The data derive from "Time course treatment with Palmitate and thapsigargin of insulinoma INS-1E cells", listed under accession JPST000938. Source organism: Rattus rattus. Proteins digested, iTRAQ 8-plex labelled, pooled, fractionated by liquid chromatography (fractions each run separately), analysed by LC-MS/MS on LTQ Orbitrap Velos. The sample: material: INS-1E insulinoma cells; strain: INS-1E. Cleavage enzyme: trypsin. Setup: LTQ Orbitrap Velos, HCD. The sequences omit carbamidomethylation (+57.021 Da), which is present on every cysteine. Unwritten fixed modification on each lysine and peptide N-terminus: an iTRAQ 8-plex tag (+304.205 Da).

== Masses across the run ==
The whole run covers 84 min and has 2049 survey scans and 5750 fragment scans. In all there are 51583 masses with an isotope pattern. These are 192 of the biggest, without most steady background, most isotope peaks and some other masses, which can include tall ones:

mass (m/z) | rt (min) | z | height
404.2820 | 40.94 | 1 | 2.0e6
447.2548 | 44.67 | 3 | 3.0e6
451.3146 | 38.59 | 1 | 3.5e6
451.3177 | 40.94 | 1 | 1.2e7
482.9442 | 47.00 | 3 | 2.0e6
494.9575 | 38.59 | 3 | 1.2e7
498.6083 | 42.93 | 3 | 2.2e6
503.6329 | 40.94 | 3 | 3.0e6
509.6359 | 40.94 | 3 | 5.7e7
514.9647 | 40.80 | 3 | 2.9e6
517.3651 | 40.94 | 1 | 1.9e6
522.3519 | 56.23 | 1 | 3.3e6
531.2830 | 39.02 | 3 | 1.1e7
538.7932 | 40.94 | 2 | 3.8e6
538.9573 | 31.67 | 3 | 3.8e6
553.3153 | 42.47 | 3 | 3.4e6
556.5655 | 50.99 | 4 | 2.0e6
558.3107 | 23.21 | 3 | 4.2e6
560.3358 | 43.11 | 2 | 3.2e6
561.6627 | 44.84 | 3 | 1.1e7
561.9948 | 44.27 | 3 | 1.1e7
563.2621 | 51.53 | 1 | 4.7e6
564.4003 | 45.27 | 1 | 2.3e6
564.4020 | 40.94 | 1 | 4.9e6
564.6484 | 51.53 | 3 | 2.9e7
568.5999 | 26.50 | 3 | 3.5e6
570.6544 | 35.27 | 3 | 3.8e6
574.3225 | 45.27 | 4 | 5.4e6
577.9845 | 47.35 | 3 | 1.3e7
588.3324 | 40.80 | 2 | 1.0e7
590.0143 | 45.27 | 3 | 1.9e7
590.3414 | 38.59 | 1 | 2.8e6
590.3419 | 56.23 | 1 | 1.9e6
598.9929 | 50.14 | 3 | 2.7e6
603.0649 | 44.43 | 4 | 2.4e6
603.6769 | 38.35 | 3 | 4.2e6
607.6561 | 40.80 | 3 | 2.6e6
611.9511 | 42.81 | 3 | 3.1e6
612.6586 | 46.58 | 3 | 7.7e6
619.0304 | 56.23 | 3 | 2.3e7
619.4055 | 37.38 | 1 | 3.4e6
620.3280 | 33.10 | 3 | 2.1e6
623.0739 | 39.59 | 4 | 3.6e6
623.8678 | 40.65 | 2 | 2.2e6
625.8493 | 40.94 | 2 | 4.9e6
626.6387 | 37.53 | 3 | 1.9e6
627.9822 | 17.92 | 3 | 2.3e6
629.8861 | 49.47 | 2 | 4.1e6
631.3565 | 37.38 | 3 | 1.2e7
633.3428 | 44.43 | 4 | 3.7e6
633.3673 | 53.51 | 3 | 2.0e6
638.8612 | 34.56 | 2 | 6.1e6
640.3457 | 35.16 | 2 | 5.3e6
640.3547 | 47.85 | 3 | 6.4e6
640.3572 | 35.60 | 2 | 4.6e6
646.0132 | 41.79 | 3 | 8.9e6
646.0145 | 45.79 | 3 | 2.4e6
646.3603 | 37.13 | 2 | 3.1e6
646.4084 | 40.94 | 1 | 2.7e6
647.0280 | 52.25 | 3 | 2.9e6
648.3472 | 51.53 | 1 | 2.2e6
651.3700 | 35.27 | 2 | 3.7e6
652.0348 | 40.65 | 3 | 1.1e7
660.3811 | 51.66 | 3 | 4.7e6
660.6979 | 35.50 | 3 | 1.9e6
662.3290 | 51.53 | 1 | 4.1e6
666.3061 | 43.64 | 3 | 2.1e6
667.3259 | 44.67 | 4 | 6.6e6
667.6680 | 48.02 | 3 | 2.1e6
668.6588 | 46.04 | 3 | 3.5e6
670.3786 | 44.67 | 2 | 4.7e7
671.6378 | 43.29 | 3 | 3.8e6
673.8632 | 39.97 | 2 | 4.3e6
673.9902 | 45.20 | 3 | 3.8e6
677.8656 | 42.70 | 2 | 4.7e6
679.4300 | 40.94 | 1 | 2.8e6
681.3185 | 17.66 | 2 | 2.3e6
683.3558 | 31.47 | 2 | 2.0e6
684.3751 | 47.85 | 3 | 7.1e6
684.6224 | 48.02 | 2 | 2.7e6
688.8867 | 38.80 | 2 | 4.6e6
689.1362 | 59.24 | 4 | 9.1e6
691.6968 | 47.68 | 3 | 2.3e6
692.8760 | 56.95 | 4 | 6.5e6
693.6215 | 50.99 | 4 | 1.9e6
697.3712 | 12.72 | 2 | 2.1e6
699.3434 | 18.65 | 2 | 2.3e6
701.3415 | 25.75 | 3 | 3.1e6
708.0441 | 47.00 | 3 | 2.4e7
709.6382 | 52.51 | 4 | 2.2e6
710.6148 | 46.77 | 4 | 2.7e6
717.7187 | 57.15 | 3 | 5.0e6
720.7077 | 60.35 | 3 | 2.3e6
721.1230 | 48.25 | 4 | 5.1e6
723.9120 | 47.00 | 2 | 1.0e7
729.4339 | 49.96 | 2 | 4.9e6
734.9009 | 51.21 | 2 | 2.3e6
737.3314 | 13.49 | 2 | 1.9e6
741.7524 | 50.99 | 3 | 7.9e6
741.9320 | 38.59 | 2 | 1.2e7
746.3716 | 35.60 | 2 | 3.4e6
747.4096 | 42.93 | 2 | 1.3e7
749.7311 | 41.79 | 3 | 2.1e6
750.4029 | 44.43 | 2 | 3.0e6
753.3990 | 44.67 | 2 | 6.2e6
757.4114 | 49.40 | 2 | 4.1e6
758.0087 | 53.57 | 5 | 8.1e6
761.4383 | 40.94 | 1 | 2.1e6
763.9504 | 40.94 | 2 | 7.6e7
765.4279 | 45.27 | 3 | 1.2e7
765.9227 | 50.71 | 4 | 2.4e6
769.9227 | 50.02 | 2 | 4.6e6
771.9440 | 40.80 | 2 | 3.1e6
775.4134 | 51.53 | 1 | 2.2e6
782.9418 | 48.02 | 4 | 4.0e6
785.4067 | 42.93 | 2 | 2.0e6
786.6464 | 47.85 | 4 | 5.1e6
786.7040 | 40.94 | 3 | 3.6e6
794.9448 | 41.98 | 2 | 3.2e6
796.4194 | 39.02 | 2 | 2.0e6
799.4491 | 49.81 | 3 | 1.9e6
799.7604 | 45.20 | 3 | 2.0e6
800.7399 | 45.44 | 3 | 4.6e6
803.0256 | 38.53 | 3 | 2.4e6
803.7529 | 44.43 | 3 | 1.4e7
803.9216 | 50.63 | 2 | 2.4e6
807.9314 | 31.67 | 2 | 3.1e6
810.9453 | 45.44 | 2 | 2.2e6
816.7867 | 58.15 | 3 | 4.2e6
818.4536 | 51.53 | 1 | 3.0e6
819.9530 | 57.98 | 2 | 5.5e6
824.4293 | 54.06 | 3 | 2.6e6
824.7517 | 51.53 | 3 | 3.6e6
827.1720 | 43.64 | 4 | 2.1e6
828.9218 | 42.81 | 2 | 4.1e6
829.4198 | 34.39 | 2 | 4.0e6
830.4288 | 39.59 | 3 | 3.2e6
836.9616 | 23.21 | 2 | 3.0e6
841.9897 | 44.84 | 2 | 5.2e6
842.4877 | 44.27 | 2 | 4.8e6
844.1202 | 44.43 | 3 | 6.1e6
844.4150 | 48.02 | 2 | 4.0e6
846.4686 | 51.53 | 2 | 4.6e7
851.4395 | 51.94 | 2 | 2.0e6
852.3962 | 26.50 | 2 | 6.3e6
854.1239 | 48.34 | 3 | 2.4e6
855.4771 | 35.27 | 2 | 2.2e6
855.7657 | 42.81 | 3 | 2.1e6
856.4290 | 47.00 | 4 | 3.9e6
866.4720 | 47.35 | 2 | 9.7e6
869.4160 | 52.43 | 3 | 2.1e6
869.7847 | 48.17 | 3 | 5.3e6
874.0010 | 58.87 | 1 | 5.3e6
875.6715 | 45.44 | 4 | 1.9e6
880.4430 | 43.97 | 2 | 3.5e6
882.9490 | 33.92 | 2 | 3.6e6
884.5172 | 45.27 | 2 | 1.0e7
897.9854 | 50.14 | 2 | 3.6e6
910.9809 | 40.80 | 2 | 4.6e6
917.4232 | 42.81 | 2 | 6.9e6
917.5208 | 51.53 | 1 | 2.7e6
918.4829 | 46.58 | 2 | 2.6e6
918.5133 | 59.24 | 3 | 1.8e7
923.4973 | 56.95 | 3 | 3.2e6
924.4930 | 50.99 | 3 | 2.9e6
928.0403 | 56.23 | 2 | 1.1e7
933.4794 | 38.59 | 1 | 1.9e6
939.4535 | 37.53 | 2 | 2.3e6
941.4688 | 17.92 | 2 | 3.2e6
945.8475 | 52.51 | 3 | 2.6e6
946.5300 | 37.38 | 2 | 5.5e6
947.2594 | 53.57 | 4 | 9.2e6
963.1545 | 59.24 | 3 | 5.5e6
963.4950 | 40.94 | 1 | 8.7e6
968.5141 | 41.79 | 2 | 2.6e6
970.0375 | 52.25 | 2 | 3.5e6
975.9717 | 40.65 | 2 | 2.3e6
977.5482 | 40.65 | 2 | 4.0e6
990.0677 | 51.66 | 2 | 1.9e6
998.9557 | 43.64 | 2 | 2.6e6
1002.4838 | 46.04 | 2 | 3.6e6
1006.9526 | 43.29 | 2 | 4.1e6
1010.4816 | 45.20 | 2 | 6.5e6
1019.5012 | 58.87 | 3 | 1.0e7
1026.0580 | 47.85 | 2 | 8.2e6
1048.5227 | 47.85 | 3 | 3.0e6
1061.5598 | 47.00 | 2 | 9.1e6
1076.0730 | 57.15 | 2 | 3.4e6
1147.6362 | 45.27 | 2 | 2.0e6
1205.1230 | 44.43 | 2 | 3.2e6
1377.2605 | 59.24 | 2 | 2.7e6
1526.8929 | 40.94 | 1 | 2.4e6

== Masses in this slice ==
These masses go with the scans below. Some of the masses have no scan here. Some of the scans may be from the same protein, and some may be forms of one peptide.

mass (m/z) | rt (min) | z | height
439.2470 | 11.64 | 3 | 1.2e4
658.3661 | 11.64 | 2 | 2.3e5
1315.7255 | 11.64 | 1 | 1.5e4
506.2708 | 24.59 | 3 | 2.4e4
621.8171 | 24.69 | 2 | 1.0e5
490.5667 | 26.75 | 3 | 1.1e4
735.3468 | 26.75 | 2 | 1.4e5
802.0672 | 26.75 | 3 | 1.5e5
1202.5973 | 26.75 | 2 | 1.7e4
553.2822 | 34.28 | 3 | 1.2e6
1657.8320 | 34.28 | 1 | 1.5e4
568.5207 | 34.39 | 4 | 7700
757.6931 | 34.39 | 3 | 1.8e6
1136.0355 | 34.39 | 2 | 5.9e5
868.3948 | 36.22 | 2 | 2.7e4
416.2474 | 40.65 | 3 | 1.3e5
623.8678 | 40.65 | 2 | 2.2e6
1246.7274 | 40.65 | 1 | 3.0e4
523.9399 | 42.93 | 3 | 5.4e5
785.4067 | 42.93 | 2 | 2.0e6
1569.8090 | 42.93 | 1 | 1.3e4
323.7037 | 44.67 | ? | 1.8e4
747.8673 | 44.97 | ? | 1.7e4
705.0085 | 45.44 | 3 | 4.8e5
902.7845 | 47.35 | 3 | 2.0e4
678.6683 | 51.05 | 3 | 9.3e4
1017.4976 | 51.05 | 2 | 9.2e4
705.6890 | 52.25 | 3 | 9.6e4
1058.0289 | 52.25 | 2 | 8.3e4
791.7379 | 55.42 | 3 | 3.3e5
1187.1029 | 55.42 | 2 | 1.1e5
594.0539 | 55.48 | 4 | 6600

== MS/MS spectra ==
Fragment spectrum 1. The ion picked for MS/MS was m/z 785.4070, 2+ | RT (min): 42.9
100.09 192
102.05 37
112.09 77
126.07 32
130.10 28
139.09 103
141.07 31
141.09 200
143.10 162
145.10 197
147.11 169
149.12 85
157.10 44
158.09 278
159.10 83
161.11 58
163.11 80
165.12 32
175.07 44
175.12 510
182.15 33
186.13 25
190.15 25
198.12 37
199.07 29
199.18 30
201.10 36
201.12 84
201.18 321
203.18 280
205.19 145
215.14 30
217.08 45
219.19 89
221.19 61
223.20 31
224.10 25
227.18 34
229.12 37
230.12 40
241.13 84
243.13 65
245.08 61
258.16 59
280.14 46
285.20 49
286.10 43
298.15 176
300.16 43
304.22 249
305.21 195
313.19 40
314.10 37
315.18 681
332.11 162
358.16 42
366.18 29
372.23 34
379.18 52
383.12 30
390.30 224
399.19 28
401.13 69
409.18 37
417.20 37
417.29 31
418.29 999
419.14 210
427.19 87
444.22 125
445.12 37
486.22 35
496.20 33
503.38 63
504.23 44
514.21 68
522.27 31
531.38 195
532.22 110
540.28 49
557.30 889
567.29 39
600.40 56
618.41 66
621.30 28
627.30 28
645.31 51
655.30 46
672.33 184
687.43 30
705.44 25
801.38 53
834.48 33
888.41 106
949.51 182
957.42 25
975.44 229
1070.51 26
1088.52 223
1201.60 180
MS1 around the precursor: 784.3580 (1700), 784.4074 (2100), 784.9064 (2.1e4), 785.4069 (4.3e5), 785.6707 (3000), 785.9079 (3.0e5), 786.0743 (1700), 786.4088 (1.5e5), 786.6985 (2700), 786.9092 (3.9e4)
Call: LLSSEDIEGM(+15.99)R (prob. 0.99)
From: Methionine aminopeptidase (Metap1, D3ZE72, Rattus norvegicus)
Interpreted peaks: b1 (418.29) | y5-CH4SO (557.30) | y3-CH4SO (315.18) | y1 (175.12) | y1-NH3 (158.09) | y9-CH4SO (975.44) | a1 (390.30) | y10-CH4SO (1088.52) | internal SSED (419.14) | whole tag (305.21) | b2 (531.38) | y6-CH4SO (672.33) | b6 (949.51) | internal SED (332.11) | y4-CH4SO (444.22) | y8-CH4SO (888.41) | imm. R-NH3 (112.09) | b3 (618.41) | a2 (503.38) | y2-CH4SO (258.16) | b3-H2O (600.40) | y7-CH4SO (801.38) | y3 (379.18) | internal IEG (300.16) | internal EDI (358.16) | internal LSSE (417.20) | internal SED-H2O (314.10) | imm. E (102.05) | b5 (834.48) | b4-H2O (687.43) | y5 (621.30) | b4 (705.44)

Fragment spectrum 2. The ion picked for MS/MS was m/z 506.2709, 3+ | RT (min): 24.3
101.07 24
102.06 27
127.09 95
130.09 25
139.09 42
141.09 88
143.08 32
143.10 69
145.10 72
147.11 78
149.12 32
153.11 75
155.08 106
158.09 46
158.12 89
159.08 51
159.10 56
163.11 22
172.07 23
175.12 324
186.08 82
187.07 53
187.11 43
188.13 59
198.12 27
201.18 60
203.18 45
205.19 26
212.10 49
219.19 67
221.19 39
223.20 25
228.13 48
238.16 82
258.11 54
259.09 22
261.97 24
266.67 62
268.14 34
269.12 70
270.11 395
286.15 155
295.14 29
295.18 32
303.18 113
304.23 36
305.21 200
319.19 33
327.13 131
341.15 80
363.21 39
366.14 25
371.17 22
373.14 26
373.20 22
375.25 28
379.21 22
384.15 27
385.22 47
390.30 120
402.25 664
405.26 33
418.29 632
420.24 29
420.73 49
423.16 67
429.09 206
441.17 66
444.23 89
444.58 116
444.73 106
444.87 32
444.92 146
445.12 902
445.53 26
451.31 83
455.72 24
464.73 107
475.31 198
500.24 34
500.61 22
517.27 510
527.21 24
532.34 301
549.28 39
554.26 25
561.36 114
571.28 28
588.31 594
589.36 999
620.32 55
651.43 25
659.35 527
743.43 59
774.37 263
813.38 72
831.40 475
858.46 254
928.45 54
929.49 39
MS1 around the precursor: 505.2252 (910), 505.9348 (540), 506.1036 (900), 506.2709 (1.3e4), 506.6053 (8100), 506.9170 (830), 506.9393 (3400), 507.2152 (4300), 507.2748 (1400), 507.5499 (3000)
Call: IGGGPGDAADVQR (prob. 0.99)
From: Ribosomal protein S6 kinase (Rps6kb2, A6HYU9, Rattus norvegicus)
Interpreted peaks: b4 (589.36) | y3 (402.25) | b1 (418.29) | y5 (588.31) | y6 (659.35) | y4 (517.27) | y8 (831.40) | internal PGD (270.11) | y1 (175.12) | b3 (532.34) | y7 (774.37) | b7 (858.46) | whole tag (305.21) | b2 (475.31) | y2-NH3 (286.15) | internal GPGD (327.13) | a1 (390.30) | a4 (561.36) | y2 (303.18) | y9^2+ (464.73) | internal GP (155.08) | internal GP-CO (127.09) | internal PGDA (341.15) | y8-H2O (813.38) | internal GGGP (269.12) | b6 (743.43) | y9 (928.45) | internal DAA (258.11) | internal DA (187.07) | internal DA-CO (159.08) | internal GGP (212.10) | internal VQ (228.13) | y3-NH3 (385.22) | y1-NH3 (158.09) | b8 (929.49) | y4-NH3 (500.24) | internal AA (143.08) | y5-NH3 (571.28) | internal DAAD (373.14) | internal PGDAAD (527.21) | y9-H2O^2+ (455.72) | imm. Q (101.07) | internal GGG (172.07)

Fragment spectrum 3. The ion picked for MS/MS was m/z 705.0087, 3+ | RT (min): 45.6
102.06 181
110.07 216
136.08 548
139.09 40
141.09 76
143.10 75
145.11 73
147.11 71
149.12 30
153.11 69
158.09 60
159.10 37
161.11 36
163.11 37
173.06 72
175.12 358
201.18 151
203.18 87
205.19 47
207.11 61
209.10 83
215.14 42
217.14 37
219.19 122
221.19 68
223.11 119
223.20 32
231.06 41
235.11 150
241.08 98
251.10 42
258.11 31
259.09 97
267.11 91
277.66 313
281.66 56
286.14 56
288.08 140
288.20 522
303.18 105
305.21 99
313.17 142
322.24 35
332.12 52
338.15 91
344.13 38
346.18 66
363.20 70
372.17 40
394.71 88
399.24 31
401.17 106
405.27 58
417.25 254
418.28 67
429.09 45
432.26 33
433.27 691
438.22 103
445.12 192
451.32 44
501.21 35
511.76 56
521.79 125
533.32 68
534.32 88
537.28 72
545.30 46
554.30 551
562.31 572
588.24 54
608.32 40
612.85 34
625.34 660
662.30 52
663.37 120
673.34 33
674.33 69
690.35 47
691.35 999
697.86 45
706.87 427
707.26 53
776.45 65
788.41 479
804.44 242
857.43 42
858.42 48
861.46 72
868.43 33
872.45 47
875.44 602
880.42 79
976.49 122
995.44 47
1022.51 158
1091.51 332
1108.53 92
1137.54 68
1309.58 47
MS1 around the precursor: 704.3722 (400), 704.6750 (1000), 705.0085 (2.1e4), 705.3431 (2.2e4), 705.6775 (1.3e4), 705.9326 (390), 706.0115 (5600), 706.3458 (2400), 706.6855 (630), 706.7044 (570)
Call: QEELGDDFSYAHELR (prob. 0.99)
From: Gamma-tubulin complex component 6 (Tubgcp6, A6K7J3, Rattus norvegicus)
Interpreted peaks: b3 (691.35) | b1 (433.27) | y5 (625.34) | y7 (875.44) | b2 (562.31) | y4 (554.30) | imm. Y (136.08) | y2 (288.20) | y6 (788.41) | y1 (175.12) | b7 (1091.51) | y4^2+ (277.66) | y3 (417.25) | b4 (804.44) | imm. H (110.07) | imm. E (102.06) | y8 (1022.51) | internal FS (235.11) | y5^2+ (313.17) | internal GDD (288.08) | b6 (976.49) | a3 (663.37) | internal SY-CO (223.11) | internal LGDD (401.17) | y7^2+ (438.22) | whole tag (305.21) | internal EE-H2O (241.08) | internal EE (259.09) | internal HE (267.11) | internal AHE (338.15) | y6^2+ (394.71) | a2 (534.32) | internal AH (209.10) | internal GD (173.06) | y4-NH3 (537.28) | b5 (861.46) | b3-NH3 (674.33) | y9 (1137.54) | a4 (776.45) | internal FS-CO (207.11) | y1-NH3 (158.09) | a1 (405.27) | internal LGD (286.14) | y8^2+ (511.76) | y11 (1309.58) | internal SY (251.10) | y7-H2O (857.43) | internal DD (231.06) | y5-NH3 (608.32) | internal YAH (372.17) | internal YAHE (501.21) | b3-H2O (673.34) | y3-H2O (399.24)

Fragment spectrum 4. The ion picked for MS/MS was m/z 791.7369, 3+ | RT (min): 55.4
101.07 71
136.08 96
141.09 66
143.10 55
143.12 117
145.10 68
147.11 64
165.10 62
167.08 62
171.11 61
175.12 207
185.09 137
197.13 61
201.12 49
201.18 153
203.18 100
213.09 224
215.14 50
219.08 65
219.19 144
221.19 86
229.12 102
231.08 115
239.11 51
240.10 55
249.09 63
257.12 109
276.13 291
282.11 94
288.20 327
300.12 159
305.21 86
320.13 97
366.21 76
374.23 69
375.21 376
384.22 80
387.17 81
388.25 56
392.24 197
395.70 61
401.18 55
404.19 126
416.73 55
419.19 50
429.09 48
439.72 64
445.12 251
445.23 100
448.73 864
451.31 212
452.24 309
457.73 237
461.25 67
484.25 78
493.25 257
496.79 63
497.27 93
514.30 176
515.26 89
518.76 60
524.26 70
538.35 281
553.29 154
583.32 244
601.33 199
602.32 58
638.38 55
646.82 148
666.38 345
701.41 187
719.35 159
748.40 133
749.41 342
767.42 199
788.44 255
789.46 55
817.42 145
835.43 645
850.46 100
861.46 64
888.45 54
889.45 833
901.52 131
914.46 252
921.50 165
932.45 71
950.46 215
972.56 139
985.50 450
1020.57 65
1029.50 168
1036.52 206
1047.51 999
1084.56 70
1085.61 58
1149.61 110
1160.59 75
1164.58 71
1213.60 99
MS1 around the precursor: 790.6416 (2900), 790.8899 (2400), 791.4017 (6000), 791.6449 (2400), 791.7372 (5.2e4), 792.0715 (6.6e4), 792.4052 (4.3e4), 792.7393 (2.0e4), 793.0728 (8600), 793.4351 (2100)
Call: M(+15.99)TLTM(+15.99)AVELPDSFSPELR (prob. 0.99)
From: Beta-adrenergic receptor kinase 1 (Grk2, P26817, Rattus norvegicus)
Interpreted peaks: y9 (1047.51) | y7 (835.43) | b6 (985.50) | b3 (666.38) | b4-H2O (749.41) | y2 (288.20) | b1 (452.24) | b5 (914.46) | y5-H2O (583.32) | y8 (950.46) | y1 (175.12) | b4 (767.42) | y5 (601.33) | y4 (514.30) | y9-H2O (1029.50) | b6-CH4SO (921.50) | internal PDS (300.12) | b2 (553.29) | y7-H2O (817.42) | y6 (748.40) | b8-CH4SO (1149.61) | b5-CH4SO (850.46) | b8 (1213.60) | internal TM(+15.99)A (320.13) | internal PDS-H2O (282.11) | y4-NH3 (497.27) | y9-H2O^2+ (515.26) | whole tag (305.21) | y10 (1160.59) | y8-H2O (932.45) | b7 (1084.56) | y9^2+ (524.26) | b7-CH4SO (1020.57) | a3 (638.38) | internal TM(+15.99)AV (419.19)

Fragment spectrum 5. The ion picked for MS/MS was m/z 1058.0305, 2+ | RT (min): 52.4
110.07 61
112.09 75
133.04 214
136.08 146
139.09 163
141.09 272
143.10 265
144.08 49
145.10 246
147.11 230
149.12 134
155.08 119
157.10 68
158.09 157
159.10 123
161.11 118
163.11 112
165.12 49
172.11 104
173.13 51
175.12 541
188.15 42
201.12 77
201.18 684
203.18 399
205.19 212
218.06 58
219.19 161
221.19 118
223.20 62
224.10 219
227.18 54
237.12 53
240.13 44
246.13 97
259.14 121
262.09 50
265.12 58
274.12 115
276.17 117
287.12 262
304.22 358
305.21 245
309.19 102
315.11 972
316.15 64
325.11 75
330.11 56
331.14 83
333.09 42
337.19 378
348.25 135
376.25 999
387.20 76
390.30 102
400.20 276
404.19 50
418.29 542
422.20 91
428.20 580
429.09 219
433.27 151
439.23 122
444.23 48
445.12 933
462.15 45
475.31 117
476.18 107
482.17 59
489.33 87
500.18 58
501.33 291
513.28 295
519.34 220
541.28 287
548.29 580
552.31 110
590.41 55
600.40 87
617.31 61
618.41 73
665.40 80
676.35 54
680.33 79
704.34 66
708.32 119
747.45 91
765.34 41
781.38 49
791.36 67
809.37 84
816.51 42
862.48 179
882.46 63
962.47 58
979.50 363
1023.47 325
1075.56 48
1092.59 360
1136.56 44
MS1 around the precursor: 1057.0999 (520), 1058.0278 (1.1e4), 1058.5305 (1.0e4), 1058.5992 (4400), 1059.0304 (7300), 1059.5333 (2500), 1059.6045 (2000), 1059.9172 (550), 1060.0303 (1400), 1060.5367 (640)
Call: AGDCTVDIPGCLLYTR (prob. 0.99)
From: Queuine tRNA-ribosyltransferase accessory subunit 2 (Qtrt2, A0A1W2Q6P4, Rattus norvegicus)
Interpreted peaks: b1 (376.25) | internal PGC (315.11) | internal IPGC (428.20) | b3 (548.29) | y1 (175.12) | y8 (979.50) | y9 (1092.59) | b7 (1023.47) | internal PGCLL (541.28) | whole tag (305.21) | imm. C(cam) (133.04) | y1-NH3 (158.09) | b2 (433.27) | imm. Y (136.08) | a1 (348.25) | y3 (439.23) | y2-NH3 (259.14) | b4 (708.32) | y2 (276.17) | y4 (552.31) | internal DCTV (476.18) | y3-NH3 (422.20) | b5 (809.37) | internal GCL (331.14) | y5 (665.40) | a4 (680.33) | internal CLL (387.20) | imm. R-NH3 (112.09) | b5-H2O (791.36) | internal PGCLLY (704.34) | internal TVD (316.15) | y7 (882.46) | y8-NH3 (962.47) | a5 (781.38) | internal GCLL (444.23) | y9-NH3 (1075.56) | b8 (1136.56) | internal GDC (333.09)

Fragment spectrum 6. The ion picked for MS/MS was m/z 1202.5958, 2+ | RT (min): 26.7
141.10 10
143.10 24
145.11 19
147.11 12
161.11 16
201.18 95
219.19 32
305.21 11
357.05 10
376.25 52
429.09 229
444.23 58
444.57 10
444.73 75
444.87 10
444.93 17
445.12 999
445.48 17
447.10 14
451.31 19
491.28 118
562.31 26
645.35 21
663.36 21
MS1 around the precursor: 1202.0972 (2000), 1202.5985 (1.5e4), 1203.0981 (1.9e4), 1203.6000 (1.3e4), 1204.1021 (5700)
Call: ADATLNNCEGAAGSTSEK (prob. 0.90)
From: AN1-type zinc finger protein 5 (Zfand5, B5DF11, Rattus norvegicus)
Interpreted peaks: b2 (491.28) | b1 (376.25) | b3 (562.31) | b4 (663.36) | b4-H2O (645.35) | y1 (451.31) | whole tag (305.21)

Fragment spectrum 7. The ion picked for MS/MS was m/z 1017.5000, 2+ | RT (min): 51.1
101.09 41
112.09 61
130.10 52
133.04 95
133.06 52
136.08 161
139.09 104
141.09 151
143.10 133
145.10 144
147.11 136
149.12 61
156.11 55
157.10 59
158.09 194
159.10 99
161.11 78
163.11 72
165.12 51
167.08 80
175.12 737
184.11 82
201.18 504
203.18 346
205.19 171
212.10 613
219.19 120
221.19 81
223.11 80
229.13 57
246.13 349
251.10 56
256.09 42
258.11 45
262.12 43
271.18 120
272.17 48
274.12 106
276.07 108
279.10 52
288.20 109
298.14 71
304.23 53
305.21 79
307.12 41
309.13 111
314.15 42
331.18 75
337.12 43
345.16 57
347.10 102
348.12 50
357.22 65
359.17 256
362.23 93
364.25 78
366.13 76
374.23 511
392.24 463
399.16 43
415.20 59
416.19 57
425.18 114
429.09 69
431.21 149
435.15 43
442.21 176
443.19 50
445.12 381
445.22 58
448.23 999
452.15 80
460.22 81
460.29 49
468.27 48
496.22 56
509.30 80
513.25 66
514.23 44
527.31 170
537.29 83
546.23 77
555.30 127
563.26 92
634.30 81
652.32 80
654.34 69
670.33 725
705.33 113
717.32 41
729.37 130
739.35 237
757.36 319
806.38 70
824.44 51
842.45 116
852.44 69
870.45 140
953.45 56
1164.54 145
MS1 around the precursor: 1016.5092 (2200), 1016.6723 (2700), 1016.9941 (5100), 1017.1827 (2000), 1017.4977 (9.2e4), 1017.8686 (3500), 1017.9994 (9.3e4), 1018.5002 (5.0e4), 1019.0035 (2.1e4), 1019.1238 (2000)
Call: SYDSLPNFTAADCLR (prob. 0.99)
From: Fam91a1 protein (Fam91a1, B2RYP3, Rattus norvegicus)
Interpreted peaks: y3 (448.23) | y1 (175.12) | b3 (670.33) | internal PN (212.10) | b1 (392.24) | internal CL-CO (246.13) | b4 (757.36) | internal PNF (359.17) | b4-H2O (739.35) | y1-NH3 (158.09) | a2 (527.31) | imm. Y (136.08) | y3-NH3 (431.21) | y10 (1164.54) | b5 (870.45) | a4 (729.37) | b2 (555.30) | y2-NH3 (271.18) | a5 (842.45) | y6 (705.33) | y2 (288.20) | internal DC (276.07) | internal CL (274.12) | internal ADC (347.10) | imm. C(cam) (133.04) | y4 (563.26) | b2-H2O (537.29) | internal PN-CO (184.11) | internal PNFT (460.22) | y5 (634.30) | b3-H2O (652.32) | whole tag (305.21) | a1 (364.25) | y4-NH3 (546.23) | internal YDS (366.13) | y7 (806.38) | b5-H2O (852.44) | imm. R-NH3 (112.09) | internal YD-CO (251.10) | y8 (953.45) | internal YD (279.10) | internal YDS-H2O (348.12) | internal AAD (258.11) | internal NF (262.12)

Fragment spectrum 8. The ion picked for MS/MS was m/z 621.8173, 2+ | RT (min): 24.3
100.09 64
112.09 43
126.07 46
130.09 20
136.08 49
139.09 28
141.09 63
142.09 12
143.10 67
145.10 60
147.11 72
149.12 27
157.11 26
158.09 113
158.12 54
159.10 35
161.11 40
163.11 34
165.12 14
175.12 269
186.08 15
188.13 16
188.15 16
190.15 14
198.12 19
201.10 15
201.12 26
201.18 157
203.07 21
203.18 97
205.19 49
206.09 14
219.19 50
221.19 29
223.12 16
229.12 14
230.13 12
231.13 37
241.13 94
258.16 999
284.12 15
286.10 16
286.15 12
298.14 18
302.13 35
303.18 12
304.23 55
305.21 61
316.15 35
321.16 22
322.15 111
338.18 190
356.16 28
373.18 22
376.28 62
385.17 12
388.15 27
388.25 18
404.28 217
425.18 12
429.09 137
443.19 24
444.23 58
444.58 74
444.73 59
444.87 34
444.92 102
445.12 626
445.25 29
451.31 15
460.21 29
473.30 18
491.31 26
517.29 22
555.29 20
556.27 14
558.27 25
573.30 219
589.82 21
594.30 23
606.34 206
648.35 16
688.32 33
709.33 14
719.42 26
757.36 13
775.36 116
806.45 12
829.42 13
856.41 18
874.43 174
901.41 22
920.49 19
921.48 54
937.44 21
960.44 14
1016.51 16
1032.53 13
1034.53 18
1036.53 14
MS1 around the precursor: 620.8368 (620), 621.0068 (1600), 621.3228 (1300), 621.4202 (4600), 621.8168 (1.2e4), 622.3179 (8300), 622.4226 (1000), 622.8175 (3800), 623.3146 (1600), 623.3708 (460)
Call: VSDLSDM(+15.99)R (prob. 0.99)
From: RB1-inducible coiled-coil protein 1 (Rb1cc1, D3ZHK4, Rattus norvegicus)
Interpreted peaks: y2-CH4SO (258.16) | y1 (175.12) | y5-CH4SO (573.30) | b1 (404.28) | b3 (606.34) | y7-CH4SO (775.36) | y1-NH3 (158.09) | y2 (322.15) | a1 (376.28) | whole tag (305.21) | b6 (921.48) | imm. R-NH3 (112.09) | y6-CH4SO (688.32) | y4-CH4SO (460.21) | b4 (719.42) | b2 (491.31) | y1-H2O (157.11) | y3-CH4SO (373.18) | parent-CH4SO^2+ (589.82) | b2-H2O (473.30) | b5 (806.45)

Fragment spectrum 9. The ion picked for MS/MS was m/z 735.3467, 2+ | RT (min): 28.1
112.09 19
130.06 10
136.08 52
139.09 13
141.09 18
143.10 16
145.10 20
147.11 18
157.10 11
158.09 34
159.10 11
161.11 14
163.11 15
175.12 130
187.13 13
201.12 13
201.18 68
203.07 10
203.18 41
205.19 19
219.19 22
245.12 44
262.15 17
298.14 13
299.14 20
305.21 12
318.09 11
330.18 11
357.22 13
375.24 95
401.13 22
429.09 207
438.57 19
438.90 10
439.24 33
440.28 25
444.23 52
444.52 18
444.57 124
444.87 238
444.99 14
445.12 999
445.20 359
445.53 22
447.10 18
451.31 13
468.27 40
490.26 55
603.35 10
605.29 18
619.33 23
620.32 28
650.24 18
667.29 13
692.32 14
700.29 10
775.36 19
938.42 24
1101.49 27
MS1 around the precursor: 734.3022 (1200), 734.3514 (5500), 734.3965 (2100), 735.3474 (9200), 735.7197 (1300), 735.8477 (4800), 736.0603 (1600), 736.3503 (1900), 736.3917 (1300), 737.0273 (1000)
Call: YYM(+15.99)SDDISR (prob. 0.99)
From: Transcriptional regulator ATRX (Atrx, A0A8I6GFB1, Rattus norvegicus)
Interpreted peaks: y1 (175.12) | y3 (375.24) | y4 (490.26) | imm. Y (136.08) | y2-NH3 (245.12) | b1 (468.27) | y1-NH3 (158.09) | a1 (440.28) | y8-CH4SO (938.42) | imm. R-NH3 (112.09) | y7-CH4SO (775.36) | y5 (605.29) | y2 (262.15) | y6 (692.32) | y3-H2O (357.22) | a2 (603.35)

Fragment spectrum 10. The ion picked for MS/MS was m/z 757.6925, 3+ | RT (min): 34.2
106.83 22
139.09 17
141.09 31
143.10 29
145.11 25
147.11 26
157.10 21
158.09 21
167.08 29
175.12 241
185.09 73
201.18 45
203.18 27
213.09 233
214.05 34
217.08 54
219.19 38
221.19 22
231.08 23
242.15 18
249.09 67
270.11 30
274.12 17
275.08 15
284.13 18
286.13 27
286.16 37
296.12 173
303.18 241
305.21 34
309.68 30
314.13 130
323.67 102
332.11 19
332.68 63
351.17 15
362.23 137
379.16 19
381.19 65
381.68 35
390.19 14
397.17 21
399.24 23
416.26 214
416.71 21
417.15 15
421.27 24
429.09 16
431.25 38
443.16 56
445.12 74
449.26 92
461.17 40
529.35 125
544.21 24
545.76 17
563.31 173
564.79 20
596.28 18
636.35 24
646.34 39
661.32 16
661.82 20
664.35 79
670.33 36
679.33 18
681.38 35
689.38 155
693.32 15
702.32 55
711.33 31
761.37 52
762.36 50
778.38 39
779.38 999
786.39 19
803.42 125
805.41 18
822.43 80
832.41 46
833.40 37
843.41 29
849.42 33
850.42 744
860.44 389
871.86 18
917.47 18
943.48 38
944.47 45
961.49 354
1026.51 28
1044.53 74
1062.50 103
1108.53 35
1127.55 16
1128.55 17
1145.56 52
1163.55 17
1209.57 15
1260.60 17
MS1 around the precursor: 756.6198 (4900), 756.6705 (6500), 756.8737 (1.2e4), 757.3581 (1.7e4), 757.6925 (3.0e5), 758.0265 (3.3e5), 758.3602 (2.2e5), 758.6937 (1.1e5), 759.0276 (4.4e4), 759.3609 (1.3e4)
Call: GSNTDAPDTM(+15.99)TGNCLLQR (prob. 0.99)
From: Ankyrin repeat and FYVE domain containing 1 (Ankfy1, A0A8I5Y6Q8, Rattus norvegicus)
Interpreted peaks: b5 (779.38) | b6 (850.42) | y7 (860.44) | y8 (961.49) | y2 (303.18) | y1 (175.12) | internal PD (213.09) | y3 (416.26) | internal PDT-H2O (296.12) | b3 (563.31) | y5 (689.38) | b1 (362.23) | internal PDT (314.13) | y4 (529.35) | y6 (803.42) | b8 (1062.50) | b2 (449.26) | a6 (822.43) | b4 (664.35) | y9-CH4SO (1044.53) | internal PD-CO (185.09) | internal TM(+15.99) (249.09) | y12-H2O^2+ (702.32) | internal TD (217.08) | b5-H2O (761.37) | y10-CH4SO (1145.56) | b5-NH3 (762.36) | b6-H2O (832.41) | y8-NH3 (944.47) | internal PDTM(+15.99) (461.17) | b4-H2O (646.34) | b2-H2O (431.25) | y8-H2O (943.48) | b6-NH3 (833.40) | y9 (1108.53) | whole tag (305.21) | y12^2+ (711.33) | y7-NH3 (843.41) | a2 (421.27) | a4 (636.35) | internal TM(+15.99)-H2O (231.08) | y3-NH3 (399.24) | y1-NH3 (158.09) | y6-NH3 (786.39) | internal GNC (332.11) | internal DAP (284.13) | y12-CH4SO^2+ (679.33) | y10-H2O^2+ (596.28) | internal LQ (242.15) | y9-H2O^2+ (545.76) | internal CL (274.12) | y11-CH4SO (1260.60) | b9 (1163.55) | internal NC (275.08) | y10 (1209.57)

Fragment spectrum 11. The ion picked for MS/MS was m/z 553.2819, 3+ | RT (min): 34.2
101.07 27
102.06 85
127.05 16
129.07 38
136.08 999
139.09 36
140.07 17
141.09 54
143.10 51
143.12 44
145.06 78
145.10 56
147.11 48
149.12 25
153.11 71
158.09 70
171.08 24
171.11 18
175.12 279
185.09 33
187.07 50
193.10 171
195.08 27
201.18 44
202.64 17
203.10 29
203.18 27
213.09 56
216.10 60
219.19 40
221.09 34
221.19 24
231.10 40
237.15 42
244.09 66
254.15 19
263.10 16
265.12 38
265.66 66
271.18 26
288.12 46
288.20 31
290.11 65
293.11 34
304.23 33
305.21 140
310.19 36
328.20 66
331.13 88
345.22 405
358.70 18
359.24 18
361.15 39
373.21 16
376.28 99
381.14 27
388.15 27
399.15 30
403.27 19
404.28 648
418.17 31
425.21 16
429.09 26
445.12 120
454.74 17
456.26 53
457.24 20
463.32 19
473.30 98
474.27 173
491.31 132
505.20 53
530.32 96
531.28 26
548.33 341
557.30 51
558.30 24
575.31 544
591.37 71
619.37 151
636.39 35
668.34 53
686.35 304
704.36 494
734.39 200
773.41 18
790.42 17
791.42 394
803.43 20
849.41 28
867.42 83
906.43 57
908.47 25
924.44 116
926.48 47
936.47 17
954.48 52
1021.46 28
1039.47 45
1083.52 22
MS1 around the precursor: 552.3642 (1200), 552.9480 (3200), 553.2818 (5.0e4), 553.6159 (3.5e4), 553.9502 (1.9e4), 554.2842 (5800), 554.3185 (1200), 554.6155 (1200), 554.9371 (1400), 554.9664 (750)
Call: VSGADGYETEGIR (prob. 0.99)
From: DNA replication licensing factor MCM6 (Mcm6, A0ABK0L4H1, Rattus norvegicus)
Interpreted peaks: imm. Y (136.08) | b1 (404.28) | y5 (575.31) | y6 (704.36) | y3 (345.22) | b6 (791.42) | b3 (548.33) | y6-H2O (686.35) | y1 (175.12) | b5 (734.39) | y4 (474.27) | internal GY-CO (193.10) | b4 (619.37) | whole tag (305.21) | b2 (491.31) | y8 (924.44) | a1 (376.28) | b2-H2O (473.30) | b3-H2O (530.32) | internal SGAD (331.13) | imm. E (102.06) | y7 (867.42) | internal SG (145.06) | a4 (591.37) | y1-NH3 (158.09) | internal GAD (244.09) | y3-NH3 (328.20) | internal SGA (216.10) | y8-H2O (906.43) | internal ET-H2O (213.09) | y4-H2O (456.26) | b7 (954.48) | y5-H2O (557.30) | internal AD (187.07) | a7 (926.48) | internal TEG (288.12) | y9 (1039.47) | internal GI-CO (143.12) | internal ET (231.10) | internal GA (129.07) | internal YE-CO (265.12) | internal GY (221.09) | internal YE (293.11) | y2 (288.20) | internal ET-CO (203.10) | y7-H2O (849.41) | y9-H2O (1021.46) | internal GA-CO (101.07) | y2-NH3 (271.18) | b8 (1083.52) | y4-NH3 (457.24) | a2 (463.32) | b6-H2O (773.41) | internal GI (171.11) | b7-H2O (936.47) | internal SG-H2O (127.05) | y7-H2O^2+ (425.21)

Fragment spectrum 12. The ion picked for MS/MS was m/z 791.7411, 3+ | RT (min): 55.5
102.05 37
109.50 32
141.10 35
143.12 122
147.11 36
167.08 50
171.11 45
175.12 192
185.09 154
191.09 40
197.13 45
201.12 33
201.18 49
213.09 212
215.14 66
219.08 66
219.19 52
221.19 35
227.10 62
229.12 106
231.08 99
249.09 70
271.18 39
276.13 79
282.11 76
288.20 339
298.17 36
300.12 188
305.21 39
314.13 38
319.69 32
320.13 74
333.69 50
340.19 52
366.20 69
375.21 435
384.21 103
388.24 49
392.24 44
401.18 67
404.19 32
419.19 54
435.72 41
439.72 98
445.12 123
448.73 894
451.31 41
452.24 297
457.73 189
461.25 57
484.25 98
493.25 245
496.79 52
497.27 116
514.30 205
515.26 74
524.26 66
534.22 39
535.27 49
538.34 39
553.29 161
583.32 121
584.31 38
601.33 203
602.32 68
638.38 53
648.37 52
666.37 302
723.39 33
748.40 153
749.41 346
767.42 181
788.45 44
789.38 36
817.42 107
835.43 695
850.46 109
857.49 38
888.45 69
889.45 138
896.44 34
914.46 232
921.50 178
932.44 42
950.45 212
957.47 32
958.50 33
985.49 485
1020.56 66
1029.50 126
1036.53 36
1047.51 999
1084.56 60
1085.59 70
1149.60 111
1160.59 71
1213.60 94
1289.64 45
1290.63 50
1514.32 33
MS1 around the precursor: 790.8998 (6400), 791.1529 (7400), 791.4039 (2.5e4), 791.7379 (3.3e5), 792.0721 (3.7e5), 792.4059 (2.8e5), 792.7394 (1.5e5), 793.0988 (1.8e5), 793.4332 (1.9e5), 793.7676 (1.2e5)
The same precursor as scan 4 and at about the same time. Shared peaks include scan 4's y4, y5, y6, y7, y8, y9, y9^2+ and y10.
Call: M(+15.99)TLTM(+15.99)AVELPDSFSPELR (prob. 0.90)
From: Beta-adrenergic receptor kinase 1 (Grk2, P26817, Rattus norvegicus)
Interpreted peaks: y9 (1047.51) | y7 (835.43) | b6 (985.49) | b4-H2O (749.41) | y2 (288.20) | b3 (666.37) | b1 (452.24) | b5 (914.46) | internal PD (213.09) | y8 (950.45) | y4 (514.30) | y5 (601.33) | y1 (175.12) | internal PDS (300.12) | b4 (767.42) | b6-CH4SO (921.50) | b2 (553.29) | internal SP (185.09) | y6 (748.40) | y9-H2O (1029.50) | internal AV-CO (143.12) | y5-H2O (583.32) | y4-NH3 (497.27) | b8-CH4SO (1149.60) | b5-CH4SO (850.46) | y7-H2O (817.42) | internal VE (229.12) | internal TM(+15.99)-H2O (231.08) | b8 (1213.60) | internal PDS-H2O (282.11) | y9-H2O^2+ (515.26) | internal TM(+15.99)A (320.13) | y10 (1160.59) | internal TM(+15.99) (249.09) | y5 M+1 (602.32) | b7-CH4SO (1020.56) | internal M(+15.99)A (219.08) | y9^2+ (524.26) | internal TL (215.14) | internal PE (227.10) | b7 (1084.56) | internal TM(+15.99)AV (419.19) | a3 (638.38) | internal ELP (340.19) | b3-H2O (648.37) | y11 M+1 (1290.63) | internal SP-H2O (167.08) | internal AV (171.11) | internal TL-H2O (197.13) | y11 (1289.64) | y8-H2O (932.44) | internal M(+15.99)A-CO (191.09) | internal PDSFS (534.22) | whole tag (305.21) | y2-NH3 (271.18) | y5-NH3 (584.31) | internal SPE (314.13) | imm. E (102.05) | b5-H2O (896.44) | internal VE-CO (201.12)

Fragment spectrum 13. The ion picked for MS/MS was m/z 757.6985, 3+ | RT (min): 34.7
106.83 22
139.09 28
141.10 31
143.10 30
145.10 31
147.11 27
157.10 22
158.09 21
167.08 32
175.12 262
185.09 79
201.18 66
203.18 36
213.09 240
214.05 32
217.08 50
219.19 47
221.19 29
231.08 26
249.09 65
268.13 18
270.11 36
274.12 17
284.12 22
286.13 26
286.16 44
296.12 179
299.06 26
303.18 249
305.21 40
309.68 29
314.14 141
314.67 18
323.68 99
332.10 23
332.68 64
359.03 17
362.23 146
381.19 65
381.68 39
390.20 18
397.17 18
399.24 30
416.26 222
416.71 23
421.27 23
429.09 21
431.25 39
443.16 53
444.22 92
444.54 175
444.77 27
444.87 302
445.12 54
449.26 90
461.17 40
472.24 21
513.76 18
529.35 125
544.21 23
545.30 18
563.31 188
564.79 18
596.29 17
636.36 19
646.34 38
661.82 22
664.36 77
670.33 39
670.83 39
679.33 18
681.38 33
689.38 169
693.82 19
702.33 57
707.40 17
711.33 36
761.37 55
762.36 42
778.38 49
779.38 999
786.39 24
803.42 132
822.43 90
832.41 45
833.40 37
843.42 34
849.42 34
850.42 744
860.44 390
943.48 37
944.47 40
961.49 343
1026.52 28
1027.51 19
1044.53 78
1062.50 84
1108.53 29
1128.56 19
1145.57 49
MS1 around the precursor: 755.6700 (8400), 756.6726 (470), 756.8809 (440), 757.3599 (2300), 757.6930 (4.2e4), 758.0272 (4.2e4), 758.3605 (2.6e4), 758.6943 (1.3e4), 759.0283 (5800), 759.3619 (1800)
Same precursor as scan 10 and at about the same time. The peaks in common include that scan's y3, y4, y5, y6, y7, y8, y9 and y12^2+.
Call: GSNTDAPDTM(+15.99)TGNCLLQR (prob. 0.90)
From: Ankyrin repeat and FYVE domain containing 1 (Ankfy1, A0A8I5Y6Q8, Rattus norvegicus)
Interpreted peaks: b5 (779.38) | b6 (850.42) | y7 (860.44) | y8 (961.49) | y1 (175.12) | y2 (303.18) | internal PD (213.09) | y3 (416.26) | b3 (563.31) | internal PDT-H2O (296.12) | y5 (689.38) | b1 (362.23) | internal PDT (314.14) | y6 (803.42) | y4 (529.35) | b2 (449.26) | a6 (822.43) | b8 (1062.50) | internal PD-CO (185.09) | y9-CH4SO (1044.53) | b4 (664.36) | internal TM(+15.99) (249.09) | y12-H2O^2+ (702.33) | b5-H2O (761.37) | internal TD (217.08) | y10-CH4SO (1145.57) | b6-H2O (832.41) | b5-NH3 (762.36) | internal PDTM(+15.99) (461.17) | y8-H2O M+1 (944.47) | whole tag (305.21) | b2-H2O (431.25) | b4-H2O (646.34) | b6-NH3 (833.40) | y8-H2O (943.48) | y12^2+ (711.33) | y7-NH3 (843.42) | y3-NH3 (399.24) | y9 (1108.53) | internal TM(+15.99)-H2O (231.08) | y6-NH3 (786.39) | a2 (421.27) | internal GNC (332.10) | internal DAP (284.12) | y1-NH3 (158.09) | y8-H2O^2+ (472.24) | a4 (636.36) | b3-H2O (545.30) | y12-CH4SO^2+ (679.33) | internal CL (274.12) | y10-H2O^2+ (596.29)

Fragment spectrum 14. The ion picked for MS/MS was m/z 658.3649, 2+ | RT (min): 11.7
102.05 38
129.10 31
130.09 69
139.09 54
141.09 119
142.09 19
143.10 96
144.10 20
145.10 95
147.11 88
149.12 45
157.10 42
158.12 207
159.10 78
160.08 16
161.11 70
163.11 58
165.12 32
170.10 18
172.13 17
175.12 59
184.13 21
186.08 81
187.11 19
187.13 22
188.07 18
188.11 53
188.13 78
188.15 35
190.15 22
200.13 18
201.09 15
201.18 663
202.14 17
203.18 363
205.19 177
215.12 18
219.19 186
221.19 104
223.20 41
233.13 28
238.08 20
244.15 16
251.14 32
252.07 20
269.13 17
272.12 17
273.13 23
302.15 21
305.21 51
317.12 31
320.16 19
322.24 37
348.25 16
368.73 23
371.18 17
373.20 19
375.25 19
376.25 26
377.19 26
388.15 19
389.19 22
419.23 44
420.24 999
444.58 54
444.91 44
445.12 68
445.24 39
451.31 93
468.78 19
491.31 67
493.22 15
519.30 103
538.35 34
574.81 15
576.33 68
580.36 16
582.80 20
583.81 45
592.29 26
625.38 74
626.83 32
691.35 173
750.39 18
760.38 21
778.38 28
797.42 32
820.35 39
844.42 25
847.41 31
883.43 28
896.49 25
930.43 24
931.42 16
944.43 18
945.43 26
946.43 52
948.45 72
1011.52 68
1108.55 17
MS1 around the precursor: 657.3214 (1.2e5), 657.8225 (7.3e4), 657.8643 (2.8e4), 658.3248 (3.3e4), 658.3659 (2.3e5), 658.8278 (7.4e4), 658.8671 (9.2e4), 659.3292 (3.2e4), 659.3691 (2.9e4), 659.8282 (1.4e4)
Call: DVGDSSK (prob. 0.90)
From: G patch domain containing 8 (Gpatch8, A0A8I6G8E6, Rattus norvegicus)
Interpreted peaks: b1 (420.24) | b4 (691.35) | b2 (519.30) | y1 (451.31) | y3 (625.38) | b3 (576.33) | a2 (491.31) | whole tag (305.21) | y2 (538.35) | y5 (797.42) | b6-H2O (847.41) | b5 (778.38) | y6 (896.49) | b5-H2O (760.38) | a5 (750.39) | internal VGD (272.12)

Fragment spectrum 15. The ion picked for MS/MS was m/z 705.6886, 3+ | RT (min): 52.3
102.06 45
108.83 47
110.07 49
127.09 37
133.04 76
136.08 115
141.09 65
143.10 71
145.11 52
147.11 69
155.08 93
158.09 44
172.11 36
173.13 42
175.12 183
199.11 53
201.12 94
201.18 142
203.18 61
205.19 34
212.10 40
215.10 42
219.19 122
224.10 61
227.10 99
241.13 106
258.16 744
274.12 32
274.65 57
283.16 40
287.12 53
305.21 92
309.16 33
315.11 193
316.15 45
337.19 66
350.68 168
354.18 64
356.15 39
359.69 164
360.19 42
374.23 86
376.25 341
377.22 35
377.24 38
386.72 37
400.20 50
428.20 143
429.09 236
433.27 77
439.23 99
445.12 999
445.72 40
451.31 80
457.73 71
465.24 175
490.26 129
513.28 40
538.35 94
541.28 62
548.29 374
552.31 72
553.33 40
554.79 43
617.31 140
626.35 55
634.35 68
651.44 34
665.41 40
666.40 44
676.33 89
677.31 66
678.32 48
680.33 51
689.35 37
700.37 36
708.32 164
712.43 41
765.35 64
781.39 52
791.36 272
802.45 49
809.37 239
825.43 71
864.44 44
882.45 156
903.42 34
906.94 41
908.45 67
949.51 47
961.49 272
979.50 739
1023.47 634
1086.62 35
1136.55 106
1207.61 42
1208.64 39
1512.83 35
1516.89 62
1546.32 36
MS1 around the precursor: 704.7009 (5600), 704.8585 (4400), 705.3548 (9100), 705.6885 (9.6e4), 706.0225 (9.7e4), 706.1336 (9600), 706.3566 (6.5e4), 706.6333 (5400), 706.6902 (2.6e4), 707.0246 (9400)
The same neutral mass as scan 5, in a different charge state and at about the same time. Shared peaks include that scan's b7, b8, y1, y3, y4, y5, y7 and y8.
Call: AGDCTVDIPGCLLYTR (prob. 0.99)
From: Queuine tRNA-ribosyltransferase accessory subunit 2 (Qtrt2, A0A1W2Q6P4, Rattus norvegicus)
Interpreted peaks: y2-H2O (258.16) | y8 (979.50) | b7 (1023.47) | b3 (548.29) | b1 (376.25) | y8-H2O (961.49) | b5-H2O (791.36) | b5 (809.37) | internal PGC (315.11) | y1 (175.12) | b4 (708.32) | y7 (882.45) | internal IPGC (428.20) | y8^2+ (490.26) | imm. Y (136.08) | b8 (1136.55) | y3 (439.23) | internal TV (201.12) | internal PG (155.08) | whole tag (305.21) | b2 (433.27) | imm. C(cam) (133.04) | y4 (552.31) | y6 (825.43) | b6 (908.45) | internal PGCLL (541.28) | a5 (781.39) | a4 (680.33) | internal TVD (316.15) | y1-NH3 (158.09) | y7-H2O (864.44) | internal TV-CO (173.13) | internal VD (215.10) | y10 (1207.61) | y5 (665.41) | b1 M+1 (377.24) | internal PG-CO (127.09) | internal CL (274.12)

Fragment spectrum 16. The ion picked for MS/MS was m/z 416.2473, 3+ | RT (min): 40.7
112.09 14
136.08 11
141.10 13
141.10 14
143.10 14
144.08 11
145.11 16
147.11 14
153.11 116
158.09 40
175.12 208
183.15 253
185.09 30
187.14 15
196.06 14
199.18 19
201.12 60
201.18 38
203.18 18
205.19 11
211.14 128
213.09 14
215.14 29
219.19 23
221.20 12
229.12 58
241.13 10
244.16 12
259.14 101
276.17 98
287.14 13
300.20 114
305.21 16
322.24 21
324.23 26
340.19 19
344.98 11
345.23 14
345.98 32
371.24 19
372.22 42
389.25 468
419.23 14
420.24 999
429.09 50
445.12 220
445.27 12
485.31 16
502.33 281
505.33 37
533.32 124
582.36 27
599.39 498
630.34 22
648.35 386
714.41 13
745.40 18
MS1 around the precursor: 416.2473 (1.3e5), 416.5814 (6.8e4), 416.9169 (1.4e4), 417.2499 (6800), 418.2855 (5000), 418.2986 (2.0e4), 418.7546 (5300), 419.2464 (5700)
Call: DIDPIITR (prob. 0.99)
From: BRCA1 interacting helicase 1 (Ints2, A0A096MJ28, Rattus norvegicus)
Interpreted peaks: b1 (420.24) | y5 (599.39) | y3 (389.25) | b3 (648.35) | y4 (502.33) | internal PI-CO (183.15) | y1 (175.12) | internal PI (211.14) | b2 (533.32) | y5^2+ (300.20) | y2-NH3 (259.14) | y2 (276.17) | internal ID-CO (201.12) | internal ID (229.12) | y3-NH3 (372.22) | y1-NH3 (158.09) | a2 (505.33) | internal DP-CO (185.09) | internal IT (215.14) | y5-NH3 (582.36) | internal PII (324.23) | b3-H2O (630.34) | y3-H2O (371.24) | b4 (745.40) | whole tag (305.21) | y4-NH3 (485.31) | internal IT-CO (187.14) | imm. R-NH3 (112.09) | internal DP (213.09) | y6 (714.41)

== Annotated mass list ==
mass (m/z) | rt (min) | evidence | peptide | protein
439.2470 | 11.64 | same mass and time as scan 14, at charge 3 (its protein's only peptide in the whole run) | DVGDSSK | Gpatch8 (rests on one peptide)
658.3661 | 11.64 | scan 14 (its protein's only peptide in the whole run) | DVGDSSK | Gpatch8 (rests on one peptide)
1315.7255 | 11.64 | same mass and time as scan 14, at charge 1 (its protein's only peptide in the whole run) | DVGDSSK | Gpatch8 (rests on one peptide)
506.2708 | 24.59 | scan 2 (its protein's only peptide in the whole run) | IGGGPGDAADVQR | Rps6kb2 (rests on one peptide)
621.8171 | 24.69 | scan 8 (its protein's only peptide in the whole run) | VSDLSDM(+15.99)R | Rb1cc1 (rests on one peptide)
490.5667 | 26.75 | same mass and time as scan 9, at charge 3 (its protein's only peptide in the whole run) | YYM(+15.99)SDDISR | Atrx (rests on one peptide)
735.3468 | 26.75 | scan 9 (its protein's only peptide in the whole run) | YYM(+15.99)SDDISR | Atrx (rests on one peptide)
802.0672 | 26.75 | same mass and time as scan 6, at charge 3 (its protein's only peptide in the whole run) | ADATLNNCEGAAGSTSEK | Zfand5 (rests on one peptide)
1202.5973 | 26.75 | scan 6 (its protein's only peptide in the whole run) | ADATLNNCEGAAGSTSEK | Zfand5 (rests on one peptide)
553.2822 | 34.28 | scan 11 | VSGADGYETEGIR | Mcm6
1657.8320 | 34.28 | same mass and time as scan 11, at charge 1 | VSGADGYETEGIR | Mcm6
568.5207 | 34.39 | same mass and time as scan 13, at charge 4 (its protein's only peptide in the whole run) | GSNTDAPDTM(+15.99)TGNCLLQR | Ankfy1 (rests on one peptide)
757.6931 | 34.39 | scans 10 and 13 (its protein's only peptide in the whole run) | GSNTDAPDTM(+15.99)TGNCLLQR | Ankfy1 (rests on one peptide)
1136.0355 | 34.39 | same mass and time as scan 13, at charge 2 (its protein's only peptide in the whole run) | GSNTDAPDTM(+15.99)TGNCLLQR | Ankfy1 (rests on one peptide)
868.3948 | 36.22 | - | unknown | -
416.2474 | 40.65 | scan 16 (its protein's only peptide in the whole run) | DIDPIITR | Ints2 (rests on one peptide)
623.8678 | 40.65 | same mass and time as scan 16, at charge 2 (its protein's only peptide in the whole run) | DIDPIITR | Ints2 (rests on one peptide)
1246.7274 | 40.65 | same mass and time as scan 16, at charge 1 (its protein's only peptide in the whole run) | DIDPIITR | Ints2 (rests on one peptide)
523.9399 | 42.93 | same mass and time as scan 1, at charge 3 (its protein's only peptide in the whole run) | LLSSEDIEGM(+15.99)R | Metap1 (rests on one peptide)
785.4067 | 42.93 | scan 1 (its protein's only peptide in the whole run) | LLSSEDIEGM(+15.99)R | Metap1 (rests on one peptide)
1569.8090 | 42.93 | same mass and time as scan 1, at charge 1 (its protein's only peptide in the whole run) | LLSSEDIEGM(+15.99)R | Metap1 (rests on one peptide)
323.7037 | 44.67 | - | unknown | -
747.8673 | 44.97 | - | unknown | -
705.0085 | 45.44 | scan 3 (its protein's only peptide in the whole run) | QEELGDDFSYAHELR | Tubgcp6 (rests on one peptide)
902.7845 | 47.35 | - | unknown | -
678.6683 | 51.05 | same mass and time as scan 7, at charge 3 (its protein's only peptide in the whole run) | SYDSLPNFTAADCLR | Fam91a1 (rests on one peptide)
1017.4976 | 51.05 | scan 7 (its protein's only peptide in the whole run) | SYDSLPNFTAADCLR | Fam91a1 (rests on one peptide)
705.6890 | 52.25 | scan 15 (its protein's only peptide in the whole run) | AGDCTVDIPGCLLYTR | Qtrt2 (rests on one peptide)
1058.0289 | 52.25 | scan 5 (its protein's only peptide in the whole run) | AGDCTVDIPGCLLYTR | Qtrt2 (rests on one peptide)
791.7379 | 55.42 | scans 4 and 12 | M(+15.99)TLTM(+15.99)AVELPDSFSPELR | Grk2
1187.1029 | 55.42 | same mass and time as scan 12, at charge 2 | M(+15.99)TLTM(+15.99)AVELPDSFSPELR | Grk2
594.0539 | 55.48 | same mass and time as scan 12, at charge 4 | M(+15.99)TLTM(+15.99)AVELPDSFSPELR | Grk2